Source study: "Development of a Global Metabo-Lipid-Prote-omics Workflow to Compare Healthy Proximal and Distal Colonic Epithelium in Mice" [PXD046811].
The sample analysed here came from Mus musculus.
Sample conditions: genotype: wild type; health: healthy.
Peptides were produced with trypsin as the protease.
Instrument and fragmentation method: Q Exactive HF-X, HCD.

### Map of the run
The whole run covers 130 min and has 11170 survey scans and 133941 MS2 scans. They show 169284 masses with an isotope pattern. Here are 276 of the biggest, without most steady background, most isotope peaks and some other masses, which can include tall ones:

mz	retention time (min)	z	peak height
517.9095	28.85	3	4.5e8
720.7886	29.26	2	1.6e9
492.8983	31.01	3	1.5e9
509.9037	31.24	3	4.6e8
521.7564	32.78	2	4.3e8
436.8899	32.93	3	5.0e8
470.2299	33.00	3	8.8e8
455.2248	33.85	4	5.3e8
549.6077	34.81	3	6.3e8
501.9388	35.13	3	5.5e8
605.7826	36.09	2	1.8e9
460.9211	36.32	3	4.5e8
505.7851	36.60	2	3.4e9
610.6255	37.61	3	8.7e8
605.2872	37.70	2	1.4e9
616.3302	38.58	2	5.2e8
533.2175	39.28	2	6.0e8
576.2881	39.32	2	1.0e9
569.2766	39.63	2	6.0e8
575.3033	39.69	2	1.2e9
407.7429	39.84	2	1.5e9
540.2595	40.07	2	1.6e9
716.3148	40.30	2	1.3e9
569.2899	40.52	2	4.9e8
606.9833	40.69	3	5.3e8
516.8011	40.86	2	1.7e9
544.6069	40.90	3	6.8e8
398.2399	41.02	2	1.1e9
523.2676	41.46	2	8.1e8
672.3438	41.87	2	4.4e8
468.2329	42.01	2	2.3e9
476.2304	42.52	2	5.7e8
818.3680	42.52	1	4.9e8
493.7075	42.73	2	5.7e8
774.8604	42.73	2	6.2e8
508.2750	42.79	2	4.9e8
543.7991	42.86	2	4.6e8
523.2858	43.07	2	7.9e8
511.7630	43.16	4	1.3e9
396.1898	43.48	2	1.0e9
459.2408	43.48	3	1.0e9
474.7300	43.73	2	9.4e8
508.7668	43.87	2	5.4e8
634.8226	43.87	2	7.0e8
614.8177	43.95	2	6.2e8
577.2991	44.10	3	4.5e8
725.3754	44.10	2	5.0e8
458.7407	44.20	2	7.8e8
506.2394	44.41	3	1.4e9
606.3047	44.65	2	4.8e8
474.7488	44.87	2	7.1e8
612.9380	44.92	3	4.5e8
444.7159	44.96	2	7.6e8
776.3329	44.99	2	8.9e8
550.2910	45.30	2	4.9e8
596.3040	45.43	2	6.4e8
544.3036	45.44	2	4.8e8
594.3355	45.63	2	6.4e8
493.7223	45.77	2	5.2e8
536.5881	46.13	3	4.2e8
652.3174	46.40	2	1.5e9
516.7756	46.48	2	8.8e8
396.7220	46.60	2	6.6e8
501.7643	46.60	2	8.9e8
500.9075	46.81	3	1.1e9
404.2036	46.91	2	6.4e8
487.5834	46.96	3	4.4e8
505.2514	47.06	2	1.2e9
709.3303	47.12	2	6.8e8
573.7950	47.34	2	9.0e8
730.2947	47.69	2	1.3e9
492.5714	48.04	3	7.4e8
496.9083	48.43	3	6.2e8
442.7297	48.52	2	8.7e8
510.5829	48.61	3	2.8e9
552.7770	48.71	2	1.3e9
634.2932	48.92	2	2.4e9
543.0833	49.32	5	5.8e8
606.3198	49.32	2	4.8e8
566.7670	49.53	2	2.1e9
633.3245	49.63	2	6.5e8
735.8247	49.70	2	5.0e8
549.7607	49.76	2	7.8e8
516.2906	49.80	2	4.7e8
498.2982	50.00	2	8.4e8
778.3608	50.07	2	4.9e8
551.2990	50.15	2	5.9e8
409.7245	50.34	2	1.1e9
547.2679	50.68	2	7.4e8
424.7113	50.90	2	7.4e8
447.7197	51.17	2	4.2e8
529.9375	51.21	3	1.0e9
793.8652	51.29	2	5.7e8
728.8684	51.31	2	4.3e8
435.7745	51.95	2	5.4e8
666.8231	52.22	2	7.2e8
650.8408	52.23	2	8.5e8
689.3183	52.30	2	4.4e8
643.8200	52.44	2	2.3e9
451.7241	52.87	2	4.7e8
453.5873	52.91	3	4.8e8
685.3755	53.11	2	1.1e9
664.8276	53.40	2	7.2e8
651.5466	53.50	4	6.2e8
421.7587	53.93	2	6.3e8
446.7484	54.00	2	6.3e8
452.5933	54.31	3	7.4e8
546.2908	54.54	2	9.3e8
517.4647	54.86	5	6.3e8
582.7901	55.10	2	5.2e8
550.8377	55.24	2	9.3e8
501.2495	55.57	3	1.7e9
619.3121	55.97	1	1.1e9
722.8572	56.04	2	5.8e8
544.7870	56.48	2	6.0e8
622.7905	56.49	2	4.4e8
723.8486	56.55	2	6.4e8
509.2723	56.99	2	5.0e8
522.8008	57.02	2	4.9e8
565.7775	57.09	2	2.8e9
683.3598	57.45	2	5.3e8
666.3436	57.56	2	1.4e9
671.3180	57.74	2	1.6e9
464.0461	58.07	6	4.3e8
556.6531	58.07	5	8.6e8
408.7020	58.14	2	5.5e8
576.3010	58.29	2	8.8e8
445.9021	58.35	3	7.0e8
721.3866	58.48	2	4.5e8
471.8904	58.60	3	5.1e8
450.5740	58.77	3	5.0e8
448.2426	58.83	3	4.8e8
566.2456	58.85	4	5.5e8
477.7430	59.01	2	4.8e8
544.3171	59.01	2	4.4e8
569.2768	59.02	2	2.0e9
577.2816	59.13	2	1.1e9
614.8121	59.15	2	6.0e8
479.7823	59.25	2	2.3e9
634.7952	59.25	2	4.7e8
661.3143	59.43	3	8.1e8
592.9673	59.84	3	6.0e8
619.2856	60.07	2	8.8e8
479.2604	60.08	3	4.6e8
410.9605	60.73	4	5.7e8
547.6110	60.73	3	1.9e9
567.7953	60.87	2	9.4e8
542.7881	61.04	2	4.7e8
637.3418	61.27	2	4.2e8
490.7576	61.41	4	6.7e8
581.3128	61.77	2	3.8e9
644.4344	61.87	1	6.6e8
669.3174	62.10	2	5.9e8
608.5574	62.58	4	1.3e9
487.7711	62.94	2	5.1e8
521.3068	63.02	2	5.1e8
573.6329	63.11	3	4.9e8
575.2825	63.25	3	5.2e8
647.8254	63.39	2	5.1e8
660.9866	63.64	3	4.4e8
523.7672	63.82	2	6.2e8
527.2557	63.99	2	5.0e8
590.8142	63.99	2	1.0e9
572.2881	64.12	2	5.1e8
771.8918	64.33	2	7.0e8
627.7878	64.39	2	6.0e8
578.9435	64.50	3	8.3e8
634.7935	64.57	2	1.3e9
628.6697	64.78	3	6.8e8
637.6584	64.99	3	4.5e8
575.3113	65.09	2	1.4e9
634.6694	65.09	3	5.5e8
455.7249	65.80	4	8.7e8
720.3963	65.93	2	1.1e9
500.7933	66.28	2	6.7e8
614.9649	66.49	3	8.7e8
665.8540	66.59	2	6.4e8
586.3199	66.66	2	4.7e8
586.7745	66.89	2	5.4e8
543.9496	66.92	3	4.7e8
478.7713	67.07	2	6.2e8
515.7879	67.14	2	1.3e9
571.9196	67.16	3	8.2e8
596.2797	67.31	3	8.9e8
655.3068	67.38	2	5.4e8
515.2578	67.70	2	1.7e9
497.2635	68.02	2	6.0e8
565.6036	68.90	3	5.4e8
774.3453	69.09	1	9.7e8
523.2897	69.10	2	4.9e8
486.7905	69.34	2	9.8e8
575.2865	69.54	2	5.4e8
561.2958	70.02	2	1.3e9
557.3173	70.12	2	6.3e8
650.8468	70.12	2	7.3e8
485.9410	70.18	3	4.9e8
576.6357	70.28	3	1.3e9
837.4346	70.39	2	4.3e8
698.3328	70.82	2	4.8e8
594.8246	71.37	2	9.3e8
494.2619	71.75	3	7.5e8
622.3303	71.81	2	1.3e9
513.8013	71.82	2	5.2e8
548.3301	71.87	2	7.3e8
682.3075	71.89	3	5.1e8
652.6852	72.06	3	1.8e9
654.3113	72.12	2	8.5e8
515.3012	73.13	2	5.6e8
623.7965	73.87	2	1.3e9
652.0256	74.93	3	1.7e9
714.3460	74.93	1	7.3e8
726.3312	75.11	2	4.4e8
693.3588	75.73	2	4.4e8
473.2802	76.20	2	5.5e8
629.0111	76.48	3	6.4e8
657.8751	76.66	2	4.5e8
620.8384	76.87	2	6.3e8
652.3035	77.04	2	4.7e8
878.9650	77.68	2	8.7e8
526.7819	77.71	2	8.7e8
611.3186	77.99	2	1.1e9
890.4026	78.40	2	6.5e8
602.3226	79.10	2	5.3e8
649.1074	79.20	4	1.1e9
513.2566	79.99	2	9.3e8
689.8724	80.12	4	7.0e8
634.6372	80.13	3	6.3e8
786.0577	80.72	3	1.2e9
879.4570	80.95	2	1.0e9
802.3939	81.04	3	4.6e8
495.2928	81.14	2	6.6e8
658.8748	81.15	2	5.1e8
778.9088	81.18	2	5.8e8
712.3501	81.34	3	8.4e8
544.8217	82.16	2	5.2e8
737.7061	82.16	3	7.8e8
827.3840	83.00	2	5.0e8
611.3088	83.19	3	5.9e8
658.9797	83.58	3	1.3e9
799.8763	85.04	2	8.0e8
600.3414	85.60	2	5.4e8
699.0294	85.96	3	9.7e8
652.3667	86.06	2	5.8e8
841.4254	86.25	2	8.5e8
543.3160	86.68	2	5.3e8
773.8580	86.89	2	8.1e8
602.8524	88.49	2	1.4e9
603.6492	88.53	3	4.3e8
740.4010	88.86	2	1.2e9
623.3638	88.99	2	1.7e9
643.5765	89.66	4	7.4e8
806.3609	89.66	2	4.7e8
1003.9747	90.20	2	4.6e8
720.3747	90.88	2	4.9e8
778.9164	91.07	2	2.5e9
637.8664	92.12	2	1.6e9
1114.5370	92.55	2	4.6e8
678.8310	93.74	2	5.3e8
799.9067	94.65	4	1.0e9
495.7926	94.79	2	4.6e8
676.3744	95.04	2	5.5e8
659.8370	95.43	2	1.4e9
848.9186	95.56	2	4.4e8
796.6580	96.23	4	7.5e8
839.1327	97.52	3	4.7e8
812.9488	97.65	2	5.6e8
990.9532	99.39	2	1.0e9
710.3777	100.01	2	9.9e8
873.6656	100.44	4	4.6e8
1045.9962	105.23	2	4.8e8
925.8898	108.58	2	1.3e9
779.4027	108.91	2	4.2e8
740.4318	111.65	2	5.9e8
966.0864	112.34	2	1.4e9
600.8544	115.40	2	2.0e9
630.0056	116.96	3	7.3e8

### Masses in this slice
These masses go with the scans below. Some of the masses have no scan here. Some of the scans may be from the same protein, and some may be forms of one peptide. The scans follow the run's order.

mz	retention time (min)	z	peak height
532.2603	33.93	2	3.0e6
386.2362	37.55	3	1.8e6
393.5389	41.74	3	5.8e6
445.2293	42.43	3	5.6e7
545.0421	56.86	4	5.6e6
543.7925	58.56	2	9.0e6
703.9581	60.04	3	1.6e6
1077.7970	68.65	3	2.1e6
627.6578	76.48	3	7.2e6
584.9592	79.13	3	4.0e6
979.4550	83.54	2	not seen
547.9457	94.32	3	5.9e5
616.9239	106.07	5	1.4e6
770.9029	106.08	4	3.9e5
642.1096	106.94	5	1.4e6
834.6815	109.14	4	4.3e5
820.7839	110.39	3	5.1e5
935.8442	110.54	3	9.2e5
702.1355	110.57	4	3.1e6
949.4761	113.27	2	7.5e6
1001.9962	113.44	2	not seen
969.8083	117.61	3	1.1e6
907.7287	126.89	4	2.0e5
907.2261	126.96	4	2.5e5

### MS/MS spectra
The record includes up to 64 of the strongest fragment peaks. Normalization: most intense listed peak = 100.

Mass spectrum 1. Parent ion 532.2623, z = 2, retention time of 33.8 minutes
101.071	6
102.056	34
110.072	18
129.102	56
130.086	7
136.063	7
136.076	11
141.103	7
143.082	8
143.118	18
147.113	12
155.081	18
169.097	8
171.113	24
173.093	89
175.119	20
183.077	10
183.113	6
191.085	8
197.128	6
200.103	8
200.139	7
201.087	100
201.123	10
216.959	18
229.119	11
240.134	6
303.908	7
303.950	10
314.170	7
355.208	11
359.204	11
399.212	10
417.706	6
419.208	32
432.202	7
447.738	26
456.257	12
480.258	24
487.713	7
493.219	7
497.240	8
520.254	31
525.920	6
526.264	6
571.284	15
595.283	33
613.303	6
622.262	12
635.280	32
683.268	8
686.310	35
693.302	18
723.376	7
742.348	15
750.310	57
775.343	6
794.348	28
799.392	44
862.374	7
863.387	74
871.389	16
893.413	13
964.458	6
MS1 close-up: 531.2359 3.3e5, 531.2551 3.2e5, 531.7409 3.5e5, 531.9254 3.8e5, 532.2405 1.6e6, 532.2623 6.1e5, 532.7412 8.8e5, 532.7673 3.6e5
Peptide: VAVTAEAC[Carbamidomethyl]SR
ID confidence: 0.90
Protein: TNF receptor-associated factor 2 (Traf2, P39429)
Peak annotations:
175.119  y1
493.219  y4
622.262  y5
693.302  y6
794.348  y7
893.413  y8
964.458  y9
171.113  b2
871.389  b9-H2O
143.118  a2
102.056  Imm-E
Probable second peptide in the scan: AELDDTPM[Oxidation]R, charge 2, m/z 532.24; its peaks: b2 201.087, b3 314.170, y3 419.208, y4 520.254, y5 635.280, y6 750.310

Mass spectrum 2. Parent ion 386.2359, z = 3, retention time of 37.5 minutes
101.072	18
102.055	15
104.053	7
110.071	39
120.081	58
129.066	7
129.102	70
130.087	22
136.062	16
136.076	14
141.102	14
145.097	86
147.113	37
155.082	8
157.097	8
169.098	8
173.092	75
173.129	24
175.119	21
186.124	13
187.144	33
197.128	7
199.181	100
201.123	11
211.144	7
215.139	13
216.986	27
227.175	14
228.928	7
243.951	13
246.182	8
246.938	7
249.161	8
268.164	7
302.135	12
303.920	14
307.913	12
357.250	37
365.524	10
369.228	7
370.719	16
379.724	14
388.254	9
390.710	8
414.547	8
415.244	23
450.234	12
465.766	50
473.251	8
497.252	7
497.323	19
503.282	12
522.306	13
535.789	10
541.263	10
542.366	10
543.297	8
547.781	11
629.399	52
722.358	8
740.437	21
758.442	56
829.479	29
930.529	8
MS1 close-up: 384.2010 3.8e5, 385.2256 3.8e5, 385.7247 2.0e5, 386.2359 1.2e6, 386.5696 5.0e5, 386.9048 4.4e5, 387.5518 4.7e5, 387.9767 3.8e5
Peptide: IITAESGKPLK
ID confidence: 0.99
Protein: Succinate-semialdehyde dehydrogenase, mitochondrial (Aldh5a1, Q8BWF0)
Peak annotations:
147.113  y1
357.250  y3
542.366  y5
629.399  y6
758.442  y7
379.724  y7^2
829.479  y8
415.244  y8^2
930.529  y9
465.766  y9^2
522.306  y10^2
227.175  b2
129.102  y1-H2O
130.087  y1-NH3
740.437  y7-H2O
370.719  y7-H2O^2
199.181  a2
302.135  int TAE
102.055  Imm-E

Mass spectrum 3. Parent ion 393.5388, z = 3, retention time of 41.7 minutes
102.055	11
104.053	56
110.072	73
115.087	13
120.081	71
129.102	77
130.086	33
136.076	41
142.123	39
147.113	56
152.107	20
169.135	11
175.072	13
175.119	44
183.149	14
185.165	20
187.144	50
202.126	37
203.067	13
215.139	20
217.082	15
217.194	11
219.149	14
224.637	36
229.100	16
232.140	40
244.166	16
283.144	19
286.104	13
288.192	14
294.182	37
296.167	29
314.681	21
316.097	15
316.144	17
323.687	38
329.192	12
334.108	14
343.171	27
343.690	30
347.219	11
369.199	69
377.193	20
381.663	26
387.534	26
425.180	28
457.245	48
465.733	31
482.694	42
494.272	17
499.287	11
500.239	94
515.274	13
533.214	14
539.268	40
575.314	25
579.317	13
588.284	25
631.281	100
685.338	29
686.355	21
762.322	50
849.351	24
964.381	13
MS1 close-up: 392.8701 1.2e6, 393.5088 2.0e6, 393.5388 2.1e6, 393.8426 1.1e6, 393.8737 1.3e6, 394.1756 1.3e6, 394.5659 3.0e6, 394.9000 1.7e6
Peptide: HKVEPMYFK
ID confidence: 0.99
Protein: Cytoglobin (Cygb, Q9CX80)
Peak annotations:
147.113  y1
294.182  y2
457.245  y3
588.284  y4
685.338  y5
343.171  y5^2
494.272  b4
296.167  b5^2
129.102  y1-H2O
130.086  y1-NH3
347.219  b3-H2O
387.534  p-H2O^3
102.055  Imm-E
104.053  Imm-M
110.072  Imm-H
120.081  Imm-F
136.076  Imm-Y

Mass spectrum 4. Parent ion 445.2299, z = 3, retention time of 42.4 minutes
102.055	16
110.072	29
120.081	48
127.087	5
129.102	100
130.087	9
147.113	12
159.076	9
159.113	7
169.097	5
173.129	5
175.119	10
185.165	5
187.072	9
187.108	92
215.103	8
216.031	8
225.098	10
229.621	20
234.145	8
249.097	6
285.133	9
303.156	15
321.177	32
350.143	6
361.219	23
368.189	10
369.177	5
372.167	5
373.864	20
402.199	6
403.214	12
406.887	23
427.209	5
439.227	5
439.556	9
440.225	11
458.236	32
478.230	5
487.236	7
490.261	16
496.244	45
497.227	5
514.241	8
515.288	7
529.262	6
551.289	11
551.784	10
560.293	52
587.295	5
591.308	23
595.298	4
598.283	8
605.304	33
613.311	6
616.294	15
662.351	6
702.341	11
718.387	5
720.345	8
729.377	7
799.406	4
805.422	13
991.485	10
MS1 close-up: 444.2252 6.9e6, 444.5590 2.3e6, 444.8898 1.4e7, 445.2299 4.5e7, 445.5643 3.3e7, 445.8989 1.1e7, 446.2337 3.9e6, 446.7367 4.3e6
Peptide: DVKGESLFHSSK
ID confidence: 0.99
Protein: Epithelial cell adhesion molecule (Epcam, Q99JW5)
Peak annotations:
147.113  y1
234.145  y2
321.177  y3
458.236  y4
229.621  y4^2
605.304  y5
303.156  y5^2
718.387  y6
805.422  y7
403.214  y7^2
991.485  y9
496.244  y9^2
560.293  y10^2
373.864  y10^3
406.887  y11^3
215.103  b2
529.262  b5
616.294  b6
729.377  b7
129.102  y1-H2O
130.087  y1-NH3
440.225  y4-H2O
587.295  y5-H2O
487.236  y9-H2O^2
551.289  y10-H2O^2
551.784  y10-NH3^2
598.283  b6-H2O
187.108  a2
439.227  p-H2O^3
439.556  p-NH3^3
159.076  int GE-CO
187.072  int GE
225.098  int HS
285.133  int FH
372.167  int FHS
402.199  int KGES
102.055  Imm-E
110.072  Imm-H
120.081  Imm-F
Probable second peptide in the scan: QHTFVETESVR, charge 3, m/z 444.89; its peaks: y1 175.119, y3 361.219, y4 490.261, b4 514.241, y5 591.308, b5 613.311

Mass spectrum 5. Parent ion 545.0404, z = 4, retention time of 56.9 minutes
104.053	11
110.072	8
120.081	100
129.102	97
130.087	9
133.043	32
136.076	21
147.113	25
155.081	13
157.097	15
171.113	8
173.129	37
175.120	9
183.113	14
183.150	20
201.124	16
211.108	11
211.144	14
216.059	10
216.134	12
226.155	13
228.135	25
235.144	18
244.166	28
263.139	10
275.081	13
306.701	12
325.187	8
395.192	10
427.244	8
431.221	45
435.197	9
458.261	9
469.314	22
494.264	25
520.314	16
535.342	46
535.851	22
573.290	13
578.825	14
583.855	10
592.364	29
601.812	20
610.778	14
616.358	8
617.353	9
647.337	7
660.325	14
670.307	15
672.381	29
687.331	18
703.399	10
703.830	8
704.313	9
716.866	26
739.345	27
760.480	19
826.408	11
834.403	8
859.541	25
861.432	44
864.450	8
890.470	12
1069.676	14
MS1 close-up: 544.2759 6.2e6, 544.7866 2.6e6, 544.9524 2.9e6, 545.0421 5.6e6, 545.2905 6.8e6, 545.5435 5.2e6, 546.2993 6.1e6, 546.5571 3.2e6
Peptide: SKELDNFC[Carbamidomethyl]NPIVYKPKPK
ID confidence: 0.99
Protein: Heat shock 70 kDa protein 4L (Hspa4l, P48722)
Peak annotations:
147.113  y1
244.166  y2
469.314  y4
760.480  y6
859.541  y7
1069.676  y9
535.342  y9^2
592.364  y10^2
672.381  y11^2
216.134  b2
458.261  b4
573.290  b5
687.331  b6
834.403  b7
129.102  y1-H2O
130.087  y1-NH3
226.155  y2-H2O
583.855  y10-NH3^2
670.307  b6-NH3
325.187  int NPI
120.081  Imm-F
133.043  Imm-C(cam)
136.076  Imm-Y

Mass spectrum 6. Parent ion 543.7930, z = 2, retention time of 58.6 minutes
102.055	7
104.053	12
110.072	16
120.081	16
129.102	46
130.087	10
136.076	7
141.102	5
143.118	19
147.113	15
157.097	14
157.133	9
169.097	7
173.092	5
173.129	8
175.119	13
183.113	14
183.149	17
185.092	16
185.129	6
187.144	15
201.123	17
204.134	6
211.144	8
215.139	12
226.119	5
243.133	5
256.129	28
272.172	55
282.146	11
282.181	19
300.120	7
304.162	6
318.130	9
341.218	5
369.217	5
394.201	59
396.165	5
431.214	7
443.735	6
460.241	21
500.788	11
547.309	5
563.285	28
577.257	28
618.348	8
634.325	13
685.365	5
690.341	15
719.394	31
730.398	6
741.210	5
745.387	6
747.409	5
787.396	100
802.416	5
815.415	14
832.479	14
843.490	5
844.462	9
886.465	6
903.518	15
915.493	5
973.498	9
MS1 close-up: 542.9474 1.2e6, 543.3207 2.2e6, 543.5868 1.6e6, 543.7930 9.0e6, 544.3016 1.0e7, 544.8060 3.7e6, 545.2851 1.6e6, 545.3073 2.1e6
Peptide: ISVPLGSEER
ID confidence: 0.99
Protein: Semaphorin-4B (Sema4b, Q62179)
Peak annotations:
175.119  y1
304.162  y2
577.257  y5
690.341  y6
787.396  y7
394.201  y7^2
886.465  y8
443.735  y8^2
973.498  y9
201.123  b2
183.113  b2-H2O
282.181  b3-H2O
173.129  a2
102.055  Imm-E

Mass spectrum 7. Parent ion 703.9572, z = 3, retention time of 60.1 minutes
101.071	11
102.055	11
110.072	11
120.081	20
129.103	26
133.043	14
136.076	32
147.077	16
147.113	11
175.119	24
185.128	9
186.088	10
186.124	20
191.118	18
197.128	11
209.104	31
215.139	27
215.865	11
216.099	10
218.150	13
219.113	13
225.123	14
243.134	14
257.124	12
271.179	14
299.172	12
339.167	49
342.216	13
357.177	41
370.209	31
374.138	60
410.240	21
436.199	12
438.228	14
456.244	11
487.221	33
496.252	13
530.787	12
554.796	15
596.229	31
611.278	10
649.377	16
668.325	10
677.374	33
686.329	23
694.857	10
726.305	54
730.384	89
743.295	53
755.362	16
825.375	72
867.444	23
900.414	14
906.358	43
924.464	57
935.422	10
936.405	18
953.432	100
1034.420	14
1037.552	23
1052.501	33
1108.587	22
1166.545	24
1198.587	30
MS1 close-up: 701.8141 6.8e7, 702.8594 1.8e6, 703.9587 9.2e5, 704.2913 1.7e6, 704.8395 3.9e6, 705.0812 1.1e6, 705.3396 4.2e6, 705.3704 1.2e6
Peptide: NGEKFEPNC[Carbamidomethyl]QYFC[Carbamidomethyl]TC[Carbamidomethyl]R
ID confidence: 0.90
Protein: CCN family member 3 (Ccn3, Q64299)
Peak annotations:
175.119  y1
436.199  y3
596.229  y4
743.295  y5
906.358  y6
1034.420  y7
101.071  Imm-Q
102.055  Imm-E
120.081  Imm-F
133.043  Imm-C(cam)
136.076  Imm-Y
Probable second peptide in the scan: ELNVQVDDSYAR, charge 2, m/z 704.84; its peaks: b2 243.134, b3 357.177, b4 456.244, y4 496.252, y5 611.278, y6 726.305, y7 825.375, y8 953.432, y9 1052.501, y10 1166.545

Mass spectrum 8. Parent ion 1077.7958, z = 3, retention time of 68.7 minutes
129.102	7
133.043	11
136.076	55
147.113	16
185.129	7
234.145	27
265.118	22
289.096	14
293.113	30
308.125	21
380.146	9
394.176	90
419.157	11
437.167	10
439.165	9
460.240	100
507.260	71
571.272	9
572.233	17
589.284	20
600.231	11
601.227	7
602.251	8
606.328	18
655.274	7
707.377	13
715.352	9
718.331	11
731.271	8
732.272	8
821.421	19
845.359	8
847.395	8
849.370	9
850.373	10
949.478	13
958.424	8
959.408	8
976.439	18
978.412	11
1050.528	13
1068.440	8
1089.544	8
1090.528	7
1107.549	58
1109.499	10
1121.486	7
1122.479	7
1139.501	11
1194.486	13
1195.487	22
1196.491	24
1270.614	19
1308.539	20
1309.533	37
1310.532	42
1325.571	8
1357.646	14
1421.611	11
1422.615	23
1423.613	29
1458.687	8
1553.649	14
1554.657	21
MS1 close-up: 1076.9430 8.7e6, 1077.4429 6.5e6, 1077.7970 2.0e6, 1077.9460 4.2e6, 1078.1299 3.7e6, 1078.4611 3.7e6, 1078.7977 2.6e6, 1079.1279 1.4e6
Peptide: LATSC[Carbamidomethyl]SLNEYGEC[Carbamidomethyl]QC[Carbamidomethyl]TSYGTQNTVIC[Carbamidomethyl]SK
ID confidence: 0.99
Protein: Epithelial cell adhesion molecule (Epcam, Q99JW5)
Peak annotations:
147.113  y1
234.145  y2
394.176  y3
507.260  y4
606.328  y5
707.377  y6
821.421  y7
949.478  y8
1050.528  y9
1107.549  y10
1270.614  y11
1357.646  y12
1458.687  y13
185.129  b2
847.395  b8
976.439  b9
1139.501  b10
1325.571  b12
129.102  y1-H2O
1089.544  y10-H2O
1090.528  y10-NH3
715.352  b7-H2O
958.424  b9-H2O
959.408  b9-NH3
1121.486  b10-H2O
1122.479  b10-NH3
1308.539  b12-NH3
265.118  int EY-CO
289.096  int C[Carbamidomethyl]Q
293.113  int EY
308.125  int SYG
133.043  Imm-C(cam)
136.076  Imm-Y

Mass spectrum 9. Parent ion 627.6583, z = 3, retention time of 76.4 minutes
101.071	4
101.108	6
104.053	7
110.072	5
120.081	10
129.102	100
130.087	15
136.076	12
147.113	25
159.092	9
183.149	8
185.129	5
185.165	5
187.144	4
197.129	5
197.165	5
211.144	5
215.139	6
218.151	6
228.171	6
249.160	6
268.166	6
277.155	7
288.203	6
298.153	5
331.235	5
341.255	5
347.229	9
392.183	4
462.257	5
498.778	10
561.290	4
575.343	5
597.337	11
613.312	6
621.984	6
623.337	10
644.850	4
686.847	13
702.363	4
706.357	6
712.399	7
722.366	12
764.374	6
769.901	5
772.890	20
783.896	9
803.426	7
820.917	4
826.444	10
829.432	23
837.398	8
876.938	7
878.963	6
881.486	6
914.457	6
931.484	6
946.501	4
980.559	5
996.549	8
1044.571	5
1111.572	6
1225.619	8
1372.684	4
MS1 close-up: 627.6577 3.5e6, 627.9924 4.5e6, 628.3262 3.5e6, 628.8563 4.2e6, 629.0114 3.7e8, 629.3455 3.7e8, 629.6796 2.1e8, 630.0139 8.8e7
Peptide: KWYDLMIQNKDDLAK
ID confidence: 0.99
Protein: Succinate-semialdehyde dehydrogenase, mitochondrial (Aldh5a1, Q8BWF0)
Peak annotations:
147.113  y1
218.151  y2
331.235  y3
561.290  y5
803.426  y7
931.484  y8
1044.571  y9
644.850  y11^2
702.363  y12^2
783.896  y13^2
876.938  y14^2
706.357  b5
837.398  b6
129.102  y1-H2O
130.087  y1-NH3
914.457  y8-NH3
298.153  b2-NH3
101.108  a1
621.984  p-NH3^3
392.183  int YDL
101.071  Imm-Q
104.053  Imm-M
136.076  Imm-Y
159.092  Imm-W

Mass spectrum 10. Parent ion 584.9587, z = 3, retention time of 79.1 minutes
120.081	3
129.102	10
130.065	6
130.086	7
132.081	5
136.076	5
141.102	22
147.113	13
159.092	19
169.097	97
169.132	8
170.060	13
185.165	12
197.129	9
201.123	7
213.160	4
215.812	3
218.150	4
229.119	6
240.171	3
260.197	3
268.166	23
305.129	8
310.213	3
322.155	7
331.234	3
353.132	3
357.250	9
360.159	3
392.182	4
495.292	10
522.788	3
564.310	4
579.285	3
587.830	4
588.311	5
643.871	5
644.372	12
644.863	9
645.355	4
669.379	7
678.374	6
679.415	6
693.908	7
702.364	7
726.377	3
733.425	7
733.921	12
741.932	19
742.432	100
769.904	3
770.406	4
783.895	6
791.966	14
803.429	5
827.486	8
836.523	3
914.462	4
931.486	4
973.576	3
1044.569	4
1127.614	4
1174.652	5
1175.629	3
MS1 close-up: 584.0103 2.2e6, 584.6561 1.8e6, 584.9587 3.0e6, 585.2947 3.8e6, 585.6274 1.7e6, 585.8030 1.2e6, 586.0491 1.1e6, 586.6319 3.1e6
Against scan 9, this peptide measures about 128.10 Da lighter. Recurring here: scan 9's y1, y2, y3, y7, y8, y9, y12^2 and y13^2.
Peptide: WYDLMIQNKDDLAK
ID confidence: 0.99
Protein: Succinate-semialdehyde dehydrogenase, mitochondrial (Aldh5a1, Q8BWF0)
Peak annotations:
147.113  y1
218.150  y2
331.234  y3
803.429  y7
931.486  y8
1044.569  y9
522.788  y9^2
588.311  y10^2
702.364  y12^2
783.895  y13^2
129.102  y1-H2O
130.086  y1-NH3
201.123  y2-NH3
914.462  y8-NH3
322.155  a2
579.285  p-NH3^3
136.076  Imm-Y
159.092  Imm-W

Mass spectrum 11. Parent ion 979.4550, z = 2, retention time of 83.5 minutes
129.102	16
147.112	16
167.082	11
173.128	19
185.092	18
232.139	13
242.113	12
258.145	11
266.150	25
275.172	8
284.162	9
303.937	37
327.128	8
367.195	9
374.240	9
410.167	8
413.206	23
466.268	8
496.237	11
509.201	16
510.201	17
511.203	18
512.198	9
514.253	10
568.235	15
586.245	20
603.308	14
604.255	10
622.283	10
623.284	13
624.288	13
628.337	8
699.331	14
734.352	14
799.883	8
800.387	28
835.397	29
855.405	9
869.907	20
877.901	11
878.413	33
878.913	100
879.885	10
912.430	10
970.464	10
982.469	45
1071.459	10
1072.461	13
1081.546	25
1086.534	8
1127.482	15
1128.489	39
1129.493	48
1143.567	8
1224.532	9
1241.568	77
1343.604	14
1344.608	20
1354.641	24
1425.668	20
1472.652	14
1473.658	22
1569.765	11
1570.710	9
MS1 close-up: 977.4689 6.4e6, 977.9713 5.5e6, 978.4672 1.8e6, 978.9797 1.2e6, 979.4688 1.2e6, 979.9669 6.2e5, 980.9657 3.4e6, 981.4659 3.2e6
Peptide: GTTEGSAIC[Carbamidomethyl]VFTMNDVQK
ID confidence: 0.99
Protein: Semaphorin-4B (Sema4b, Q62179)
Peak annotations:
147.112  y1
275.172  y2
374.240  y3
603.308  y5
734.352  y6
835.397  y7
982.469  y8
1081.546  y9
1241.568  y10
1354.641  y11
1425.668  y12
1569.765  y14
604.255  b7
1224.532  b12
129.102  y1-H2O
258.145  y2-NH3
242.113  b3-H2O
586.245  b7-H2O
699.331  b8-H2O
970.464  p-H2O^2

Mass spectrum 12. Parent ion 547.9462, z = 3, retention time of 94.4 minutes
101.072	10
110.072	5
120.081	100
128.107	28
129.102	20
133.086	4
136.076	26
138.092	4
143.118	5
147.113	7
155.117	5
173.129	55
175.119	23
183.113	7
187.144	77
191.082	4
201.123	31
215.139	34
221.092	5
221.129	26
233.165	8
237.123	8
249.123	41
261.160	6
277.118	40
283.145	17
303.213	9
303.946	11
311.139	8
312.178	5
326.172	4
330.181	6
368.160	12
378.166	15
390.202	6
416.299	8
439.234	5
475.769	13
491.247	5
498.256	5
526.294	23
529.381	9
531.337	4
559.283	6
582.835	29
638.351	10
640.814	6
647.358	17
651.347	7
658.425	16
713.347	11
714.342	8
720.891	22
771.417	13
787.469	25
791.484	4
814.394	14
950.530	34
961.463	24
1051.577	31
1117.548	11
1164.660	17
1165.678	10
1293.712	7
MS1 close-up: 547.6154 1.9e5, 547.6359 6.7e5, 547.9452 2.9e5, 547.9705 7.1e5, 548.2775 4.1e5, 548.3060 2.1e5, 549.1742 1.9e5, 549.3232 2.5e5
Peptide: TLFYGVFTSQWHR
ID confidence: 0.99
Protein: Semaphorin-4B (Sema4b, Q62179)
Peak annotations:
175.119  y1
312.178  y2
498.256  y3
713.347  y5
814.394  y6
961.463  y7
1117.548  y9
559.283  y9^2
640.814  y10^2
714.342  y11^2
215.139  b2
187.144  a2
368.160  int FYG
101.072  Imm-Q
110.072  Imm-H
120.081  Imm-F
136.076  Imm-Y
Probable second peptide in the scan: VTFELTYEELLKR, charge 3, m/z 547.64; its peaks: b2 201.123, y2 303.213, y3 416.299, y4 529.381, y5 658.425, y6 787.469, y7 950.530, y8 1051.577, y9 1164.660, y10 1293.712

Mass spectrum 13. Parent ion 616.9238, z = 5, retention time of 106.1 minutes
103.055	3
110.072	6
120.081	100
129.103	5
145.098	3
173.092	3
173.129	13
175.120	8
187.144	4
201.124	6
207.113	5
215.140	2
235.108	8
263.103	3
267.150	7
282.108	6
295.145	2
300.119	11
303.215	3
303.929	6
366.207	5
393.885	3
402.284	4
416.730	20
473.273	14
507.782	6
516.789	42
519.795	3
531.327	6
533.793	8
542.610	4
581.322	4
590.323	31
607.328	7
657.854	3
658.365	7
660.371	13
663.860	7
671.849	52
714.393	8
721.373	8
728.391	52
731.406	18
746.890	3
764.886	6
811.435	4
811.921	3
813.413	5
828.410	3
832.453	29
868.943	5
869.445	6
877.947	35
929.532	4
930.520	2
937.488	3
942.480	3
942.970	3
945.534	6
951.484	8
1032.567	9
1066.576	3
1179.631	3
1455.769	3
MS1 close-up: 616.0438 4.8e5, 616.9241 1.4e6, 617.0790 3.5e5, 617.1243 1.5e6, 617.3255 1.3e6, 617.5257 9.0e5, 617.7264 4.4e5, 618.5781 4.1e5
Peptide: VFRPSALASHFELPSDFFSLTAEEVKR
ID confidence: 0.99
Protein: UBX domain-containing protein 6 (Ubxn6, Q99PL6)
Peak annotations:
175.120  y1
303.215  y2
402.284  y3
531.327  y4
660.371  y5
731.406  y6
366.207  y6^2
832.453  y7
416.730  y7^2
945.534  y8
473.273  y8^2
1032.567  y9
516.789  y9^2
1179.631  y10
590.323  y10^2
393.885  y10^3
663.860  y11^2
721.373  y12^2
764.886  y13^2
813.413  y14^2
542.610  y14^3
658.365  b6
929.532  b9
1066.576  b10
533.793  b10^2
607.328  b11^2
671.849  b12^2
1455.769  b13
728.391  b13^2
877.947  b16^2
951.484  b17^2
507.782  y9-H2O^2
581.322  y10-H2O^2
811.435  b15-H2O^2
811.921  b15-NH3^2
868.943  b16-H2O^2
869.445  b16-NH3^2
942.480  b17-H2O^2
942.970  b17-NH3^2
145.098  int TA-CO
173.092  int TA
173.129  int SL-CO
187.144  int LT-CO
201.124  int SL
207.113  int FS-CO
215.140  int LT
235.108  int FS
263.103  int DF
267.150  int FF-CO
282.108  int PSD-H2O
295.145  int FF
300.119  int PSD
110.072  Imm-H
120.081  Imm-F

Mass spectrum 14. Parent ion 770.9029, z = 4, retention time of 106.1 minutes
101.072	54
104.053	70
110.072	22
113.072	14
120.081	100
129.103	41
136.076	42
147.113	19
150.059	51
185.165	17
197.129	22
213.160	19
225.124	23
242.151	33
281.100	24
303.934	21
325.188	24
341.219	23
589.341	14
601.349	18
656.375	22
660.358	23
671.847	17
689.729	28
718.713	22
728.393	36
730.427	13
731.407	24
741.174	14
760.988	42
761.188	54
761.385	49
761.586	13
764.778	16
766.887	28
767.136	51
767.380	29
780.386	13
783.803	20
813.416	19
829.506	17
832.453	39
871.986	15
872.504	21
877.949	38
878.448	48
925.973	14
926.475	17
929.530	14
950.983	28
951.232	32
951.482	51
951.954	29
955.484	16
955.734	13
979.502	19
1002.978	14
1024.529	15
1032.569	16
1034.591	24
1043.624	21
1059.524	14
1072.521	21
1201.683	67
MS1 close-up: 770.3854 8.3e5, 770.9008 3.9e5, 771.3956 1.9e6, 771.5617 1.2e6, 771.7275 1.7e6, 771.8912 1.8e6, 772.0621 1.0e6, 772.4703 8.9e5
The same neutral mass as scan 13, in a different charge state and at about the same time. Shared peaks include that scan's b12^2, b13^2, b16^2, b17^2, y6, y7, y9 and y14^2.
Peptide: VFRPSALASHFELPSDFFSLTAEEVKR
ID confidence: 0.90
Protein: UBX domain-containing protein 6 (Ubxn6, Q99PL6)
Peak annotations:
731.407  y6
832.453  y7
1032.569  y9
813.416  y14^2
929.530  b9
671.847  b12^2
728.393  b13^2
877.949  b16^2
951.482  b17^2
925.973  y16-NH3^2
1059.524  b19-H2O^2
110.072  Imm-H
120.081  Imm-F
878.448  b16^2 isotope
926.475  y16-NH3^2 isotope

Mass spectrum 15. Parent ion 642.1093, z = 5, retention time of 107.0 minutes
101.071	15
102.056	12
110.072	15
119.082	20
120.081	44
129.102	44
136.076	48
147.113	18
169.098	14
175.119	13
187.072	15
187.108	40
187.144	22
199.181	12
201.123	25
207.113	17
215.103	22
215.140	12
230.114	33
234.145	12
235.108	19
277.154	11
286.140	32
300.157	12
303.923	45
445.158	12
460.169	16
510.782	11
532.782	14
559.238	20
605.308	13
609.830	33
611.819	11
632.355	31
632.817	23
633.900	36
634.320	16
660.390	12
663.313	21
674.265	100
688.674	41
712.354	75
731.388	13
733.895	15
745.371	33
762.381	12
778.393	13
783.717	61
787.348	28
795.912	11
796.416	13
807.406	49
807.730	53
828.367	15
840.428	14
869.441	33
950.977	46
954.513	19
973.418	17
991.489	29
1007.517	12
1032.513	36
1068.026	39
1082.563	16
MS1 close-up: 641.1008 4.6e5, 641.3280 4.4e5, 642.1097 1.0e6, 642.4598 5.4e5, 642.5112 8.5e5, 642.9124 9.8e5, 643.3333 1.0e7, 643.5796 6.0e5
Relative to scan 4, the neutral mass is about 1872.84 Da heavier. The peaks in common include that scan's y1, y2, y5 and y9.
Peptide: TQDDVDIADVAYYFEKDVKGESLFHSSK
ID confidence: 0.99
Protein: Epithelial cell adhesion molecule (Epcam, Q99JW5)
Peak annotations:
147.113  y1
234.145  y2
605.308  y5
991.489  y9
609.830  y11^2
731.388  y13^2
795.912  y14^2
869.441  y15^2
950.977  y16^2
634.320  y16^3
1032.513  y17^2
688.674  y17^3
1068.026  y18^2
712.354  y18^3
745.371  y19^3
783.717  y20^3
807.406  y21^3
230.114  b2
460.169  b4
559.238  b5
674.265  b6
787.348  b7
973.418  b9
129.102  y1-H2O
187.072  int AD
187.108  int DV-CO
201.123  int SL
207.113  int AY-CO
215.103  int DV
235.108  int AY
286.140  int ADV
300.157  int DIA
445.158  int DDVD
101.071  Imm-Q
102.056  Imm-E
110.072  Imm-H
120.081  Imm-F
136.076  Imm-Y
796.416  y14^2 isotope

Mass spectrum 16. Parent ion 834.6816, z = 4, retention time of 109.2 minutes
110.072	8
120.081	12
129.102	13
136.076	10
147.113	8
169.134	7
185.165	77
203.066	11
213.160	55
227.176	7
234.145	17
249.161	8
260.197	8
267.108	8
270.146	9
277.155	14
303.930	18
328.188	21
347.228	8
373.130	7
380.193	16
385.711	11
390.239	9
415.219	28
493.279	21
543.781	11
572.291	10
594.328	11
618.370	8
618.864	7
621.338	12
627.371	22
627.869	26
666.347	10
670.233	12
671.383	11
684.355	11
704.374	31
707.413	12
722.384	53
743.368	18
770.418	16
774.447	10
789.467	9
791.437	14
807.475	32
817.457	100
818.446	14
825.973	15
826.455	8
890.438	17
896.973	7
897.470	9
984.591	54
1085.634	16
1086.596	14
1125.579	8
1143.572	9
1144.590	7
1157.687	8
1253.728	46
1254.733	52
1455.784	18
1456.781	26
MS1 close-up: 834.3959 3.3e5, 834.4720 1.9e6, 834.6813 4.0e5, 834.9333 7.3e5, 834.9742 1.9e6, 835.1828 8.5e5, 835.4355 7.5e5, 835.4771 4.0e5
Peptide: SDILHEAESEDLKVIIISAEGPVFSSGHDLK
ID confidence: 0.90
Protein: Enoyl-CoA hydratase domain-containing protein 3, mitochondrial (Echdc3, Q9D7J9)
Peak annotations:
147.113  y1
260.197  y2
743.368  y7
890.438  y8
543.781  y10^2
1143.572  y11
572.291  y11^2
203.066  b2
896.973  b16^2
1125.579  b21^2
129.102  y1-H2O
110.072  Imm-H
120.081  Imm-F
897.470  b16^2 isotope
Probable second peptide in the scan: LVDSPATPIWQLISK, charge 2, m/z 834.47; its peaks: b2 213.160, y2 234.145, b3 328.188, y3 347.228, b4 415.219, b7 684.355, y6 774.447, y8 984.591, y9 1085.634, y11 1253.728, y13 1455.784

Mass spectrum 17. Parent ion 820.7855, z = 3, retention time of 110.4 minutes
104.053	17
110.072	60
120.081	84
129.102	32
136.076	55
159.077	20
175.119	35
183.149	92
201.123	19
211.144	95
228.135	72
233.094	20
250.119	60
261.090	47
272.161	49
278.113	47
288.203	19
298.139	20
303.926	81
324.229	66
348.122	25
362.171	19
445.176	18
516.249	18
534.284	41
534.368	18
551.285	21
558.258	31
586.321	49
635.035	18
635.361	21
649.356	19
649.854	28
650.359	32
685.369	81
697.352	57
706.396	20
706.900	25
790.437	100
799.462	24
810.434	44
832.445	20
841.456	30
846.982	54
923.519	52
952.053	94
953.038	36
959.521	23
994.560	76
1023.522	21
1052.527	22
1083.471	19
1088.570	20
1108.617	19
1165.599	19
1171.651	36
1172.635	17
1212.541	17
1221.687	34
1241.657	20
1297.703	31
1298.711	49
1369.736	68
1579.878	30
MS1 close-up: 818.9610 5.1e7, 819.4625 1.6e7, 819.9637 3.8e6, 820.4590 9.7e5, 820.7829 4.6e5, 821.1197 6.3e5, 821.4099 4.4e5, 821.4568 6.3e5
Peptide: MESPIPILPLPTPDAETEKLIR
ID confidence: 0.90
Protein: Septin-5 (Septin5, Q9Z2Q6)
Peak annotations:
175.119  y1
288.203  y2
1171.651  y10
586.321  y10^2
1369.736  y12
685.369  y12^2
1579.878  y14
790.437  y14^2
846.982  y15^2
952.053  y17^2
261.090  b2
348.122  b3
445.176  b4
558.258  b5
233.094  a2
324.229  int IPI
534.368  int PIPIL
104.053  Imm-M

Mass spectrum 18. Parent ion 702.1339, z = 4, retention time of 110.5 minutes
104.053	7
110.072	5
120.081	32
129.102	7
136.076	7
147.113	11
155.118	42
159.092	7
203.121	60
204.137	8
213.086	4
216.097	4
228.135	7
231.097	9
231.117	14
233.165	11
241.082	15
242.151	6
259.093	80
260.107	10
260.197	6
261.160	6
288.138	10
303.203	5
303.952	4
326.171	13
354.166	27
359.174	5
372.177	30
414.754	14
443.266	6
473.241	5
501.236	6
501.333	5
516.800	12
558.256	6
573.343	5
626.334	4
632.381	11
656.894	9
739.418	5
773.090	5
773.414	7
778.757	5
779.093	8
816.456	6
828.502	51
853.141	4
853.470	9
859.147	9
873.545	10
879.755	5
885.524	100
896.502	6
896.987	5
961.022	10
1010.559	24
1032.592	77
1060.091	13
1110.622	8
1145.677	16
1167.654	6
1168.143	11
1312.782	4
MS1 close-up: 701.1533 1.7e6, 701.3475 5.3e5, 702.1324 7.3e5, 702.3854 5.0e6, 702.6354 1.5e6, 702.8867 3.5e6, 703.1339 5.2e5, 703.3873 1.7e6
Peptide: VMGALNTVVENLHDPDKVSSVLALVGK
ID confidence: 0.99
Protein: Cytoglobin (Cygb, Q9CX80)
Peak annotations:
147.113  y1
204.137  y2
303.203  y3
873.545  y9
1312.782  y13
656.894  y13^2
896.502  y17^2
961.022  y18^2
1010.559  y19^2
1060.091  y20^2
1110.622  y21^2
1167.654  y22^2
778.757  y22^3
816.456  y23^3
859.147  y25^3
231.117  b2
288.138  b3
359.174  b4
129.102  y1-H2O
203.121  a2
242.151  int GAL
260.107  int MGA
104.053  Imm-M
110.072  Imm-H
779.093  y22^3 isotope
Probable second peptide in the scan: EEIFGPVMQILK, charge 2, m/z 702.38; its peaks: b2 259.093, y2 260.197, b3 372.177, y5 632.381, y7 828.502, y8 885.524, y9 1032.592, y10 1145.677

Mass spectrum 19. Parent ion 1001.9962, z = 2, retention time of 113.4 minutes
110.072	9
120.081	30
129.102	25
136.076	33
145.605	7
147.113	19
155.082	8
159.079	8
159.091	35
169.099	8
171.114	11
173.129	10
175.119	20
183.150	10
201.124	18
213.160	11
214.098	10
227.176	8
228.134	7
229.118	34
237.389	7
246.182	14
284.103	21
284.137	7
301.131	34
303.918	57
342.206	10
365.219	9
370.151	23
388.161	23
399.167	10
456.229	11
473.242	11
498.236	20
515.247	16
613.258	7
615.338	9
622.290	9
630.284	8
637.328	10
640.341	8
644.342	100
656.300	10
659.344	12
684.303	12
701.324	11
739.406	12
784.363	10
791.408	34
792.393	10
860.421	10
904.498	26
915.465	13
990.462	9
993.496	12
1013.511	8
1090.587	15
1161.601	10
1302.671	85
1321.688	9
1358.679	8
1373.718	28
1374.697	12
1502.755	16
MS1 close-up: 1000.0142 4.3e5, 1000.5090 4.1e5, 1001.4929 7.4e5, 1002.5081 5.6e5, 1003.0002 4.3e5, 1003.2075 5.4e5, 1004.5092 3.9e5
Peptide: WNSLEAPDSVLFPWDVK
ID confidence: 0.99
Protein: Iron-responsive element-binding protein 2 (Ireb2, Q811J3)
Peak annotations:
147.113  y1
246.182  y2
644.342  y5
791.408  y6
904.498  y7
1090.587  y9
1302.671  y11
1373.718  y12
1502.755  y13
301.131  b2
388.161  b3
630.284  b5
701.324  b6
129.102  y1-H2O
284.103  b2-NH3
370.151  b3-H2O
613.258  b5-NH3
684.303  b6-NH3
993.496  p-NH3^2
169.099  int AP
173.129  int SL-CO
201.124  int SL
213.160  int VL
399.167  int PWD
498.236  int PWDV
659.344  int PDSVLF
120.081  Imm-F
159.091  Imm-W

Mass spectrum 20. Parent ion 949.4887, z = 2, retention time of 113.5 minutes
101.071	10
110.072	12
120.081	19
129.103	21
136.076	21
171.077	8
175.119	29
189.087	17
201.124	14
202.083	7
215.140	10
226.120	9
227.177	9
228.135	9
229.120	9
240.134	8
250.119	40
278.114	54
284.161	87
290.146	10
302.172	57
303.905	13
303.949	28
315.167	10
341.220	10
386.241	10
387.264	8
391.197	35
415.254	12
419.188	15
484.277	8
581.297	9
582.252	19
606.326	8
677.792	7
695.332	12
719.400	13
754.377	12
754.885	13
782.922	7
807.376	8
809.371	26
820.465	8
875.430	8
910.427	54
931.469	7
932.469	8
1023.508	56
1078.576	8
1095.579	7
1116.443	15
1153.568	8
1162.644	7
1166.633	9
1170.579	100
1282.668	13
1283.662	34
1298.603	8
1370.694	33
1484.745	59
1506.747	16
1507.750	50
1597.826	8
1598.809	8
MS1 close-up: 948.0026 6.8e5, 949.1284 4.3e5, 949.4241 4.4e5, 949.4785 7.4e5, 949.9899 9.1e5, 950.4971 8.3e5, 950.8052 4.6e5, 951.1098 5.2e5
Peptide: no peptide assigned

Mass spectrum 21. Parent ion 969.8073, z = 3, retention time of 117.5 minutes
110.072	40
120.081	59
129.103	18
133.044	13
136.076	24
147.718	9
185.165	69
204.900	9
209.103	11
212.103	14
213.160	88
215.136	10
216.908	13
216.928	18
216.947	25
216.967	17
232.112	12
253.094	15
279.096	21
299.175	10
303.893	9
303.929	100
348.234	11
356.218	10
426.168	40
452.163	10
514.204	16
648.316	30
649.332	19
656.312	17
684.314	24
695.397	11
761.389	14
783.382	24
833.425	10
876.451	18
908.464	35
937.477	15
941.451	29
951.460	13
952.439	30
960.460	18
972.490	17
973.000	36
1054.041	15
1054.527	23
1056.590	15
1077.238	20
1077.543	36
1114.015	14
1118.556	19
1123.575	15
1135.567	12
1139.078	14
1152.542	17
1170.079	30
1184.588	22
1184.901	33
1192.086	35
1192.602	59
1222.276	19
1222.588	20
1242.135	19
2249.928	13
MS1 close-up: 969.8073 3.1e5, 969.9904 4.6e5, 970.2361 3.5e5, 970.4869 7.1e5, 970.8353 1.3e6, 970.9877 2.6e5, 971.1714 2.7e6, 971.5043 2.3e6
Peptide: YDFVFEYPRPVMPNMIFLGGINC[Carbamidomethyl]K
ID confidence: 0.45
Alternative assignments: YDFVFEYPRPVMPNMIFIGGINC[Carbamidomethyl]K, 0.45
The sequence fits with Ile and with Leu.
Protein: UDP-glucuronosyltransferase 1A6 (Ugt1a6, Q64435)
Peak annotations for the first candidate:
648.316  y6
761.389  y7
908.464  y8
972.490  y17^2
1054.041  y18^2
1118.556  y19^2
1192.086  y20^2
279.096  b2
426.168  b3
129.103  y1-H2O
1135.567  y10-NH3
120.081  Imm-F
133.044  Imm-C(cam)
136.076  Imm-Y
973.000  y17^2 isotope

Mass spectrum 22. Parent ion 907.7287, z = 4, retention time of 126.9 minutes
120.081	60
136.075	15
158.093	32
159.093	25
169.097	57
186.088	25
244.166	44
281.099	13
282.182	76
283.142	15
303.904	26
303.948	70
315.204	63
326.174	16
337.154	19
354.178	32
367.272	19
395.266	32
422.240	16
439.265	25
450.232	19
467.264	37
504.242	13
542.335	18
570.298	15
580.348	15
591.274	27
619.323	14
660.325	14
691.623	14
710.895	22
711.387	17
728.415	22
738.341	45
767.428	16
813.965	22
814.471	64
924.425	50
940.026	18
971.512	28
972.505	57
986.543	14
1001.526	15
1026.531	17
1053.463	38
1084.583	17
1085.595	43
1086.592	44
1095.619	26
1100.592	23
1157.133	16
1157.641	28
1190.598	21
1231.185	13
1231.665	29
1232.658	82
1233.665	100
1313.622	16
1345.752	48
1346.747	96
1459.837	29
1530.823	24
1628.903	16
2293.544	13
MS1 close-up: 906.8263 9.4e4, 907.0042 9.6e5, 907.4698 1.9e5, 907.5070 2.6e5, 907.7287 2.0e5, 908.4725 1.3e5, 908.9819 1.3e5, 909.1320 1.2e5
Peptide: IITAESGKPLKEAQGEILYSALFLEWFSEEAR via the M+2 peak
ID confidence: 0.90
Protein: Succinate-semialdehyde dehydrogenase, mitochondrial (Aldh5a1, Q8BWF0)
Peak annotations:
504.242  y4
591.274  y5
738.341  y6
924.425  y7
1053.463  y8
1313.622  y10
940.026  b18^2
1100.592  b21^2
1157.133  b22^2
1084.583  b29^3
158.093  y1-NH3
120.081  Imm-F
136.075  Imm-Y
159.093  Imm-W
1157.641  b22^2 isotope

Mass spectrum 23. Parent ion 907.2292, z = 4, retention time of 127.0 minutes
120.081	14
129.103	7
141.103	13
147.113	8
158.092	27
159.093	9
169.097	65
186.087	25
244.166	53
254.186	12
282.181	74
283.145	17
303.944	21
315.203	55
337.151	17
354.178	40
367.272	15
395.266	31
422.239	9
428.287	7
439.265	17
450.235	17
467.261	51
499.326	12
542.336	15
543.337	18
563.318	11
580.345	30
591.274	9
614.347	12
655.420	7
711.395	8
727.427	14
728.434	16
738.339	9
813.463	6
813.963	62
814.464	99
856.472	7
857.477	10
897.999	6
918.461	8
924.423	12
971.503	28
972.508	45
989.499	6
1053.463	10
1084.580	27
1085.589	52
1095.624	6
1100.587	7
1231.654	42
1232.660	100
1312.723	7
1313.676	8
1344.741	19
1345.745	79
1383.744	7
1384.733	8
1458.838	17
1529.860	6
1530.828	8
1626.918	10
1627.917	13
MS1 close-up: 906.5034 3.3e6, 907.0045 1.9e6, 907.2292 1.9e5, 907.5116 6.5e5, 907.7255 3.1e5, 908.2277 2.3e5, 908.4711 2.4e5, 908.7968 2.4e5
Peptide: IITAESGKPLKEAQGEILYSALFLEWFSEEAR
ID confidence: 0.60
Protein: Succinate-semialdehyde dehydrogenase, mitochondrial (Aldh5a1, Q8BWF0), if the peptide is right
Peak annotations:
591.274  y5
738.339  y6
924.423  y7
1053.463  y8
1100.587  b21^2
1084.580  b29^3
158.092  y1-NH3
120.081  Imm-F
159.093  Imm-W
Probable second peptide in the scan: NAPAIIFIDELDAIAPK, charge 2, m/z 906.00; its peaks: y1 147.113, b2 186.087, y2 244.166, y3 315.203, b4 354.178, y4 428.287, b5 467.261, y5 499.326, b6 580.345, y6 614.347, y8 856.472, y9 971.503, y11 1231.654, y12 1344.741

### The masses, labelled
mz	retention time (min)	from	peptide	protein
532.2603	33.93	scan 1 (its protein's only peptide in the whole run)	VAVTAEAC[Carbamidomethyl]SR	Traf2 (rests on one peptide)
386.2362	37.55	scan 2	IITAESGKPLK	Aldh5a1
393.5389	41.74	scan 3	HKVEPMYFK	Cygb
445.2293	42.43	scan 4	DVKGESLFHSSK	Epcam
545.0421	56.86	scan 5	SKELDNFC[Carbamidomethyl]NPIVYKPKPK	Hspa4l
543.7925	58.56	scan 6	ISVPLGSEER	Sema4b
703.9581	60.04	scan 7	NGEKFEPNC[Carbamidomethyl]QYFC[Carbamidomethyl]TC[Carbamidomethyl]R	Ccn3
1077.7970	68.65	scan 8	LATSC[Carbamidomethyl]SLNEYGEC[Carbamidomethyl]QC[Carbamidomethyl]TSYGTQNTVIC[Carbamidomethyl]SK	Epcam
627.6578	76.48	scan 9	KWYDLMIQNKDDLAK	Aldh5a1
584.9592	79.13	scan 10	WYDLMIQNKDDLAK	Aldh5a1
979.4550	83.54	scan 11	GTTEGSAIC[Carbamidomethyl]VFTMNDVQK	Sema4b
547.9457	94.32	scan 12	TLFYGVFTSQWHR	Sema4b
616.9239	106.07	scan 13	VFRPSALASHFELPSDFFSLTAEEVKR	Ubxn6
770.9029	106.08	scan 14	VFRPSALASHFELPSDFFSLTAEEVKR	Ubxn6
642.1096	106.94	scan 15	TQDDVDIADVAYYFEKDVKGESLFHSSK	Epcam
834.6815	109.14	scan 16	SDILHEAESEDLKVIIISAEGPVFSSGHDLK	Echdc3
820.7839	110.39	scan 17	MESPIPILPLPTPDAETEKLIR	Septin5
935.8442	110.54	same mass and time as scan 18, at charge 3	VMGALNTVVENLHDPDKVSSVLALVGK	Cygb
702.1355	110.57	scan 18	VMGALNTVVENLHDPDKVSSVLALVGK	Cygb
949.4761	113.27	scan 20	unassigned	-
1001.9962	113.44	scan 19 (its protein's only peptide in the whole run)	WNSLEAPDSVLFPWDVK	Ireb2 (rests on one peptide)
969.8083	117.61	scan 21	YDFVFEYPRPVMPNMIFLGGINC[Carbamidomethyl]K (I or L uncertain)	Ugt1a6
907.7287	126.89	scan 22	IITAESGKPLKEAQGEILYSALFLEWFSEEAR via the M+2 peak	Aldh5a1
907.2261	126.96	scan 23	IITAESGKPLKEAQGEILYSALFLEWFSEEAR (uncertain)	Aldh5a1, if the peptide is right

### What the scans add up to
- Scans 2, 9, 10 and 22: 4 peptides of Succinate-semialdehyde dehydrogenase, mitochondrial (Aldh5a1, Q8BWF0). These scans cover residues 114-160 of its 523 residues. Scan 23 may belong here too.
- Scans 3 and 18: 2 peptides of Cytoglobin (Cygb, Q9CX80). These scans cover residues 85-111 and 117-125 of its 190 residues.
- Scans 4, 8 and 15: 3 peptides of Epithelial cell adhesion molecule (Epcam, Q99JW5). These scans cover residues 34-61 and 203-230 of its 315 residues.
- Scans 6, 11 and 12: 3 peptides of Semaphorin-4B (Sema4b, Q62179). These scans cover residues 35-44 and 325-355 of its 823 residues.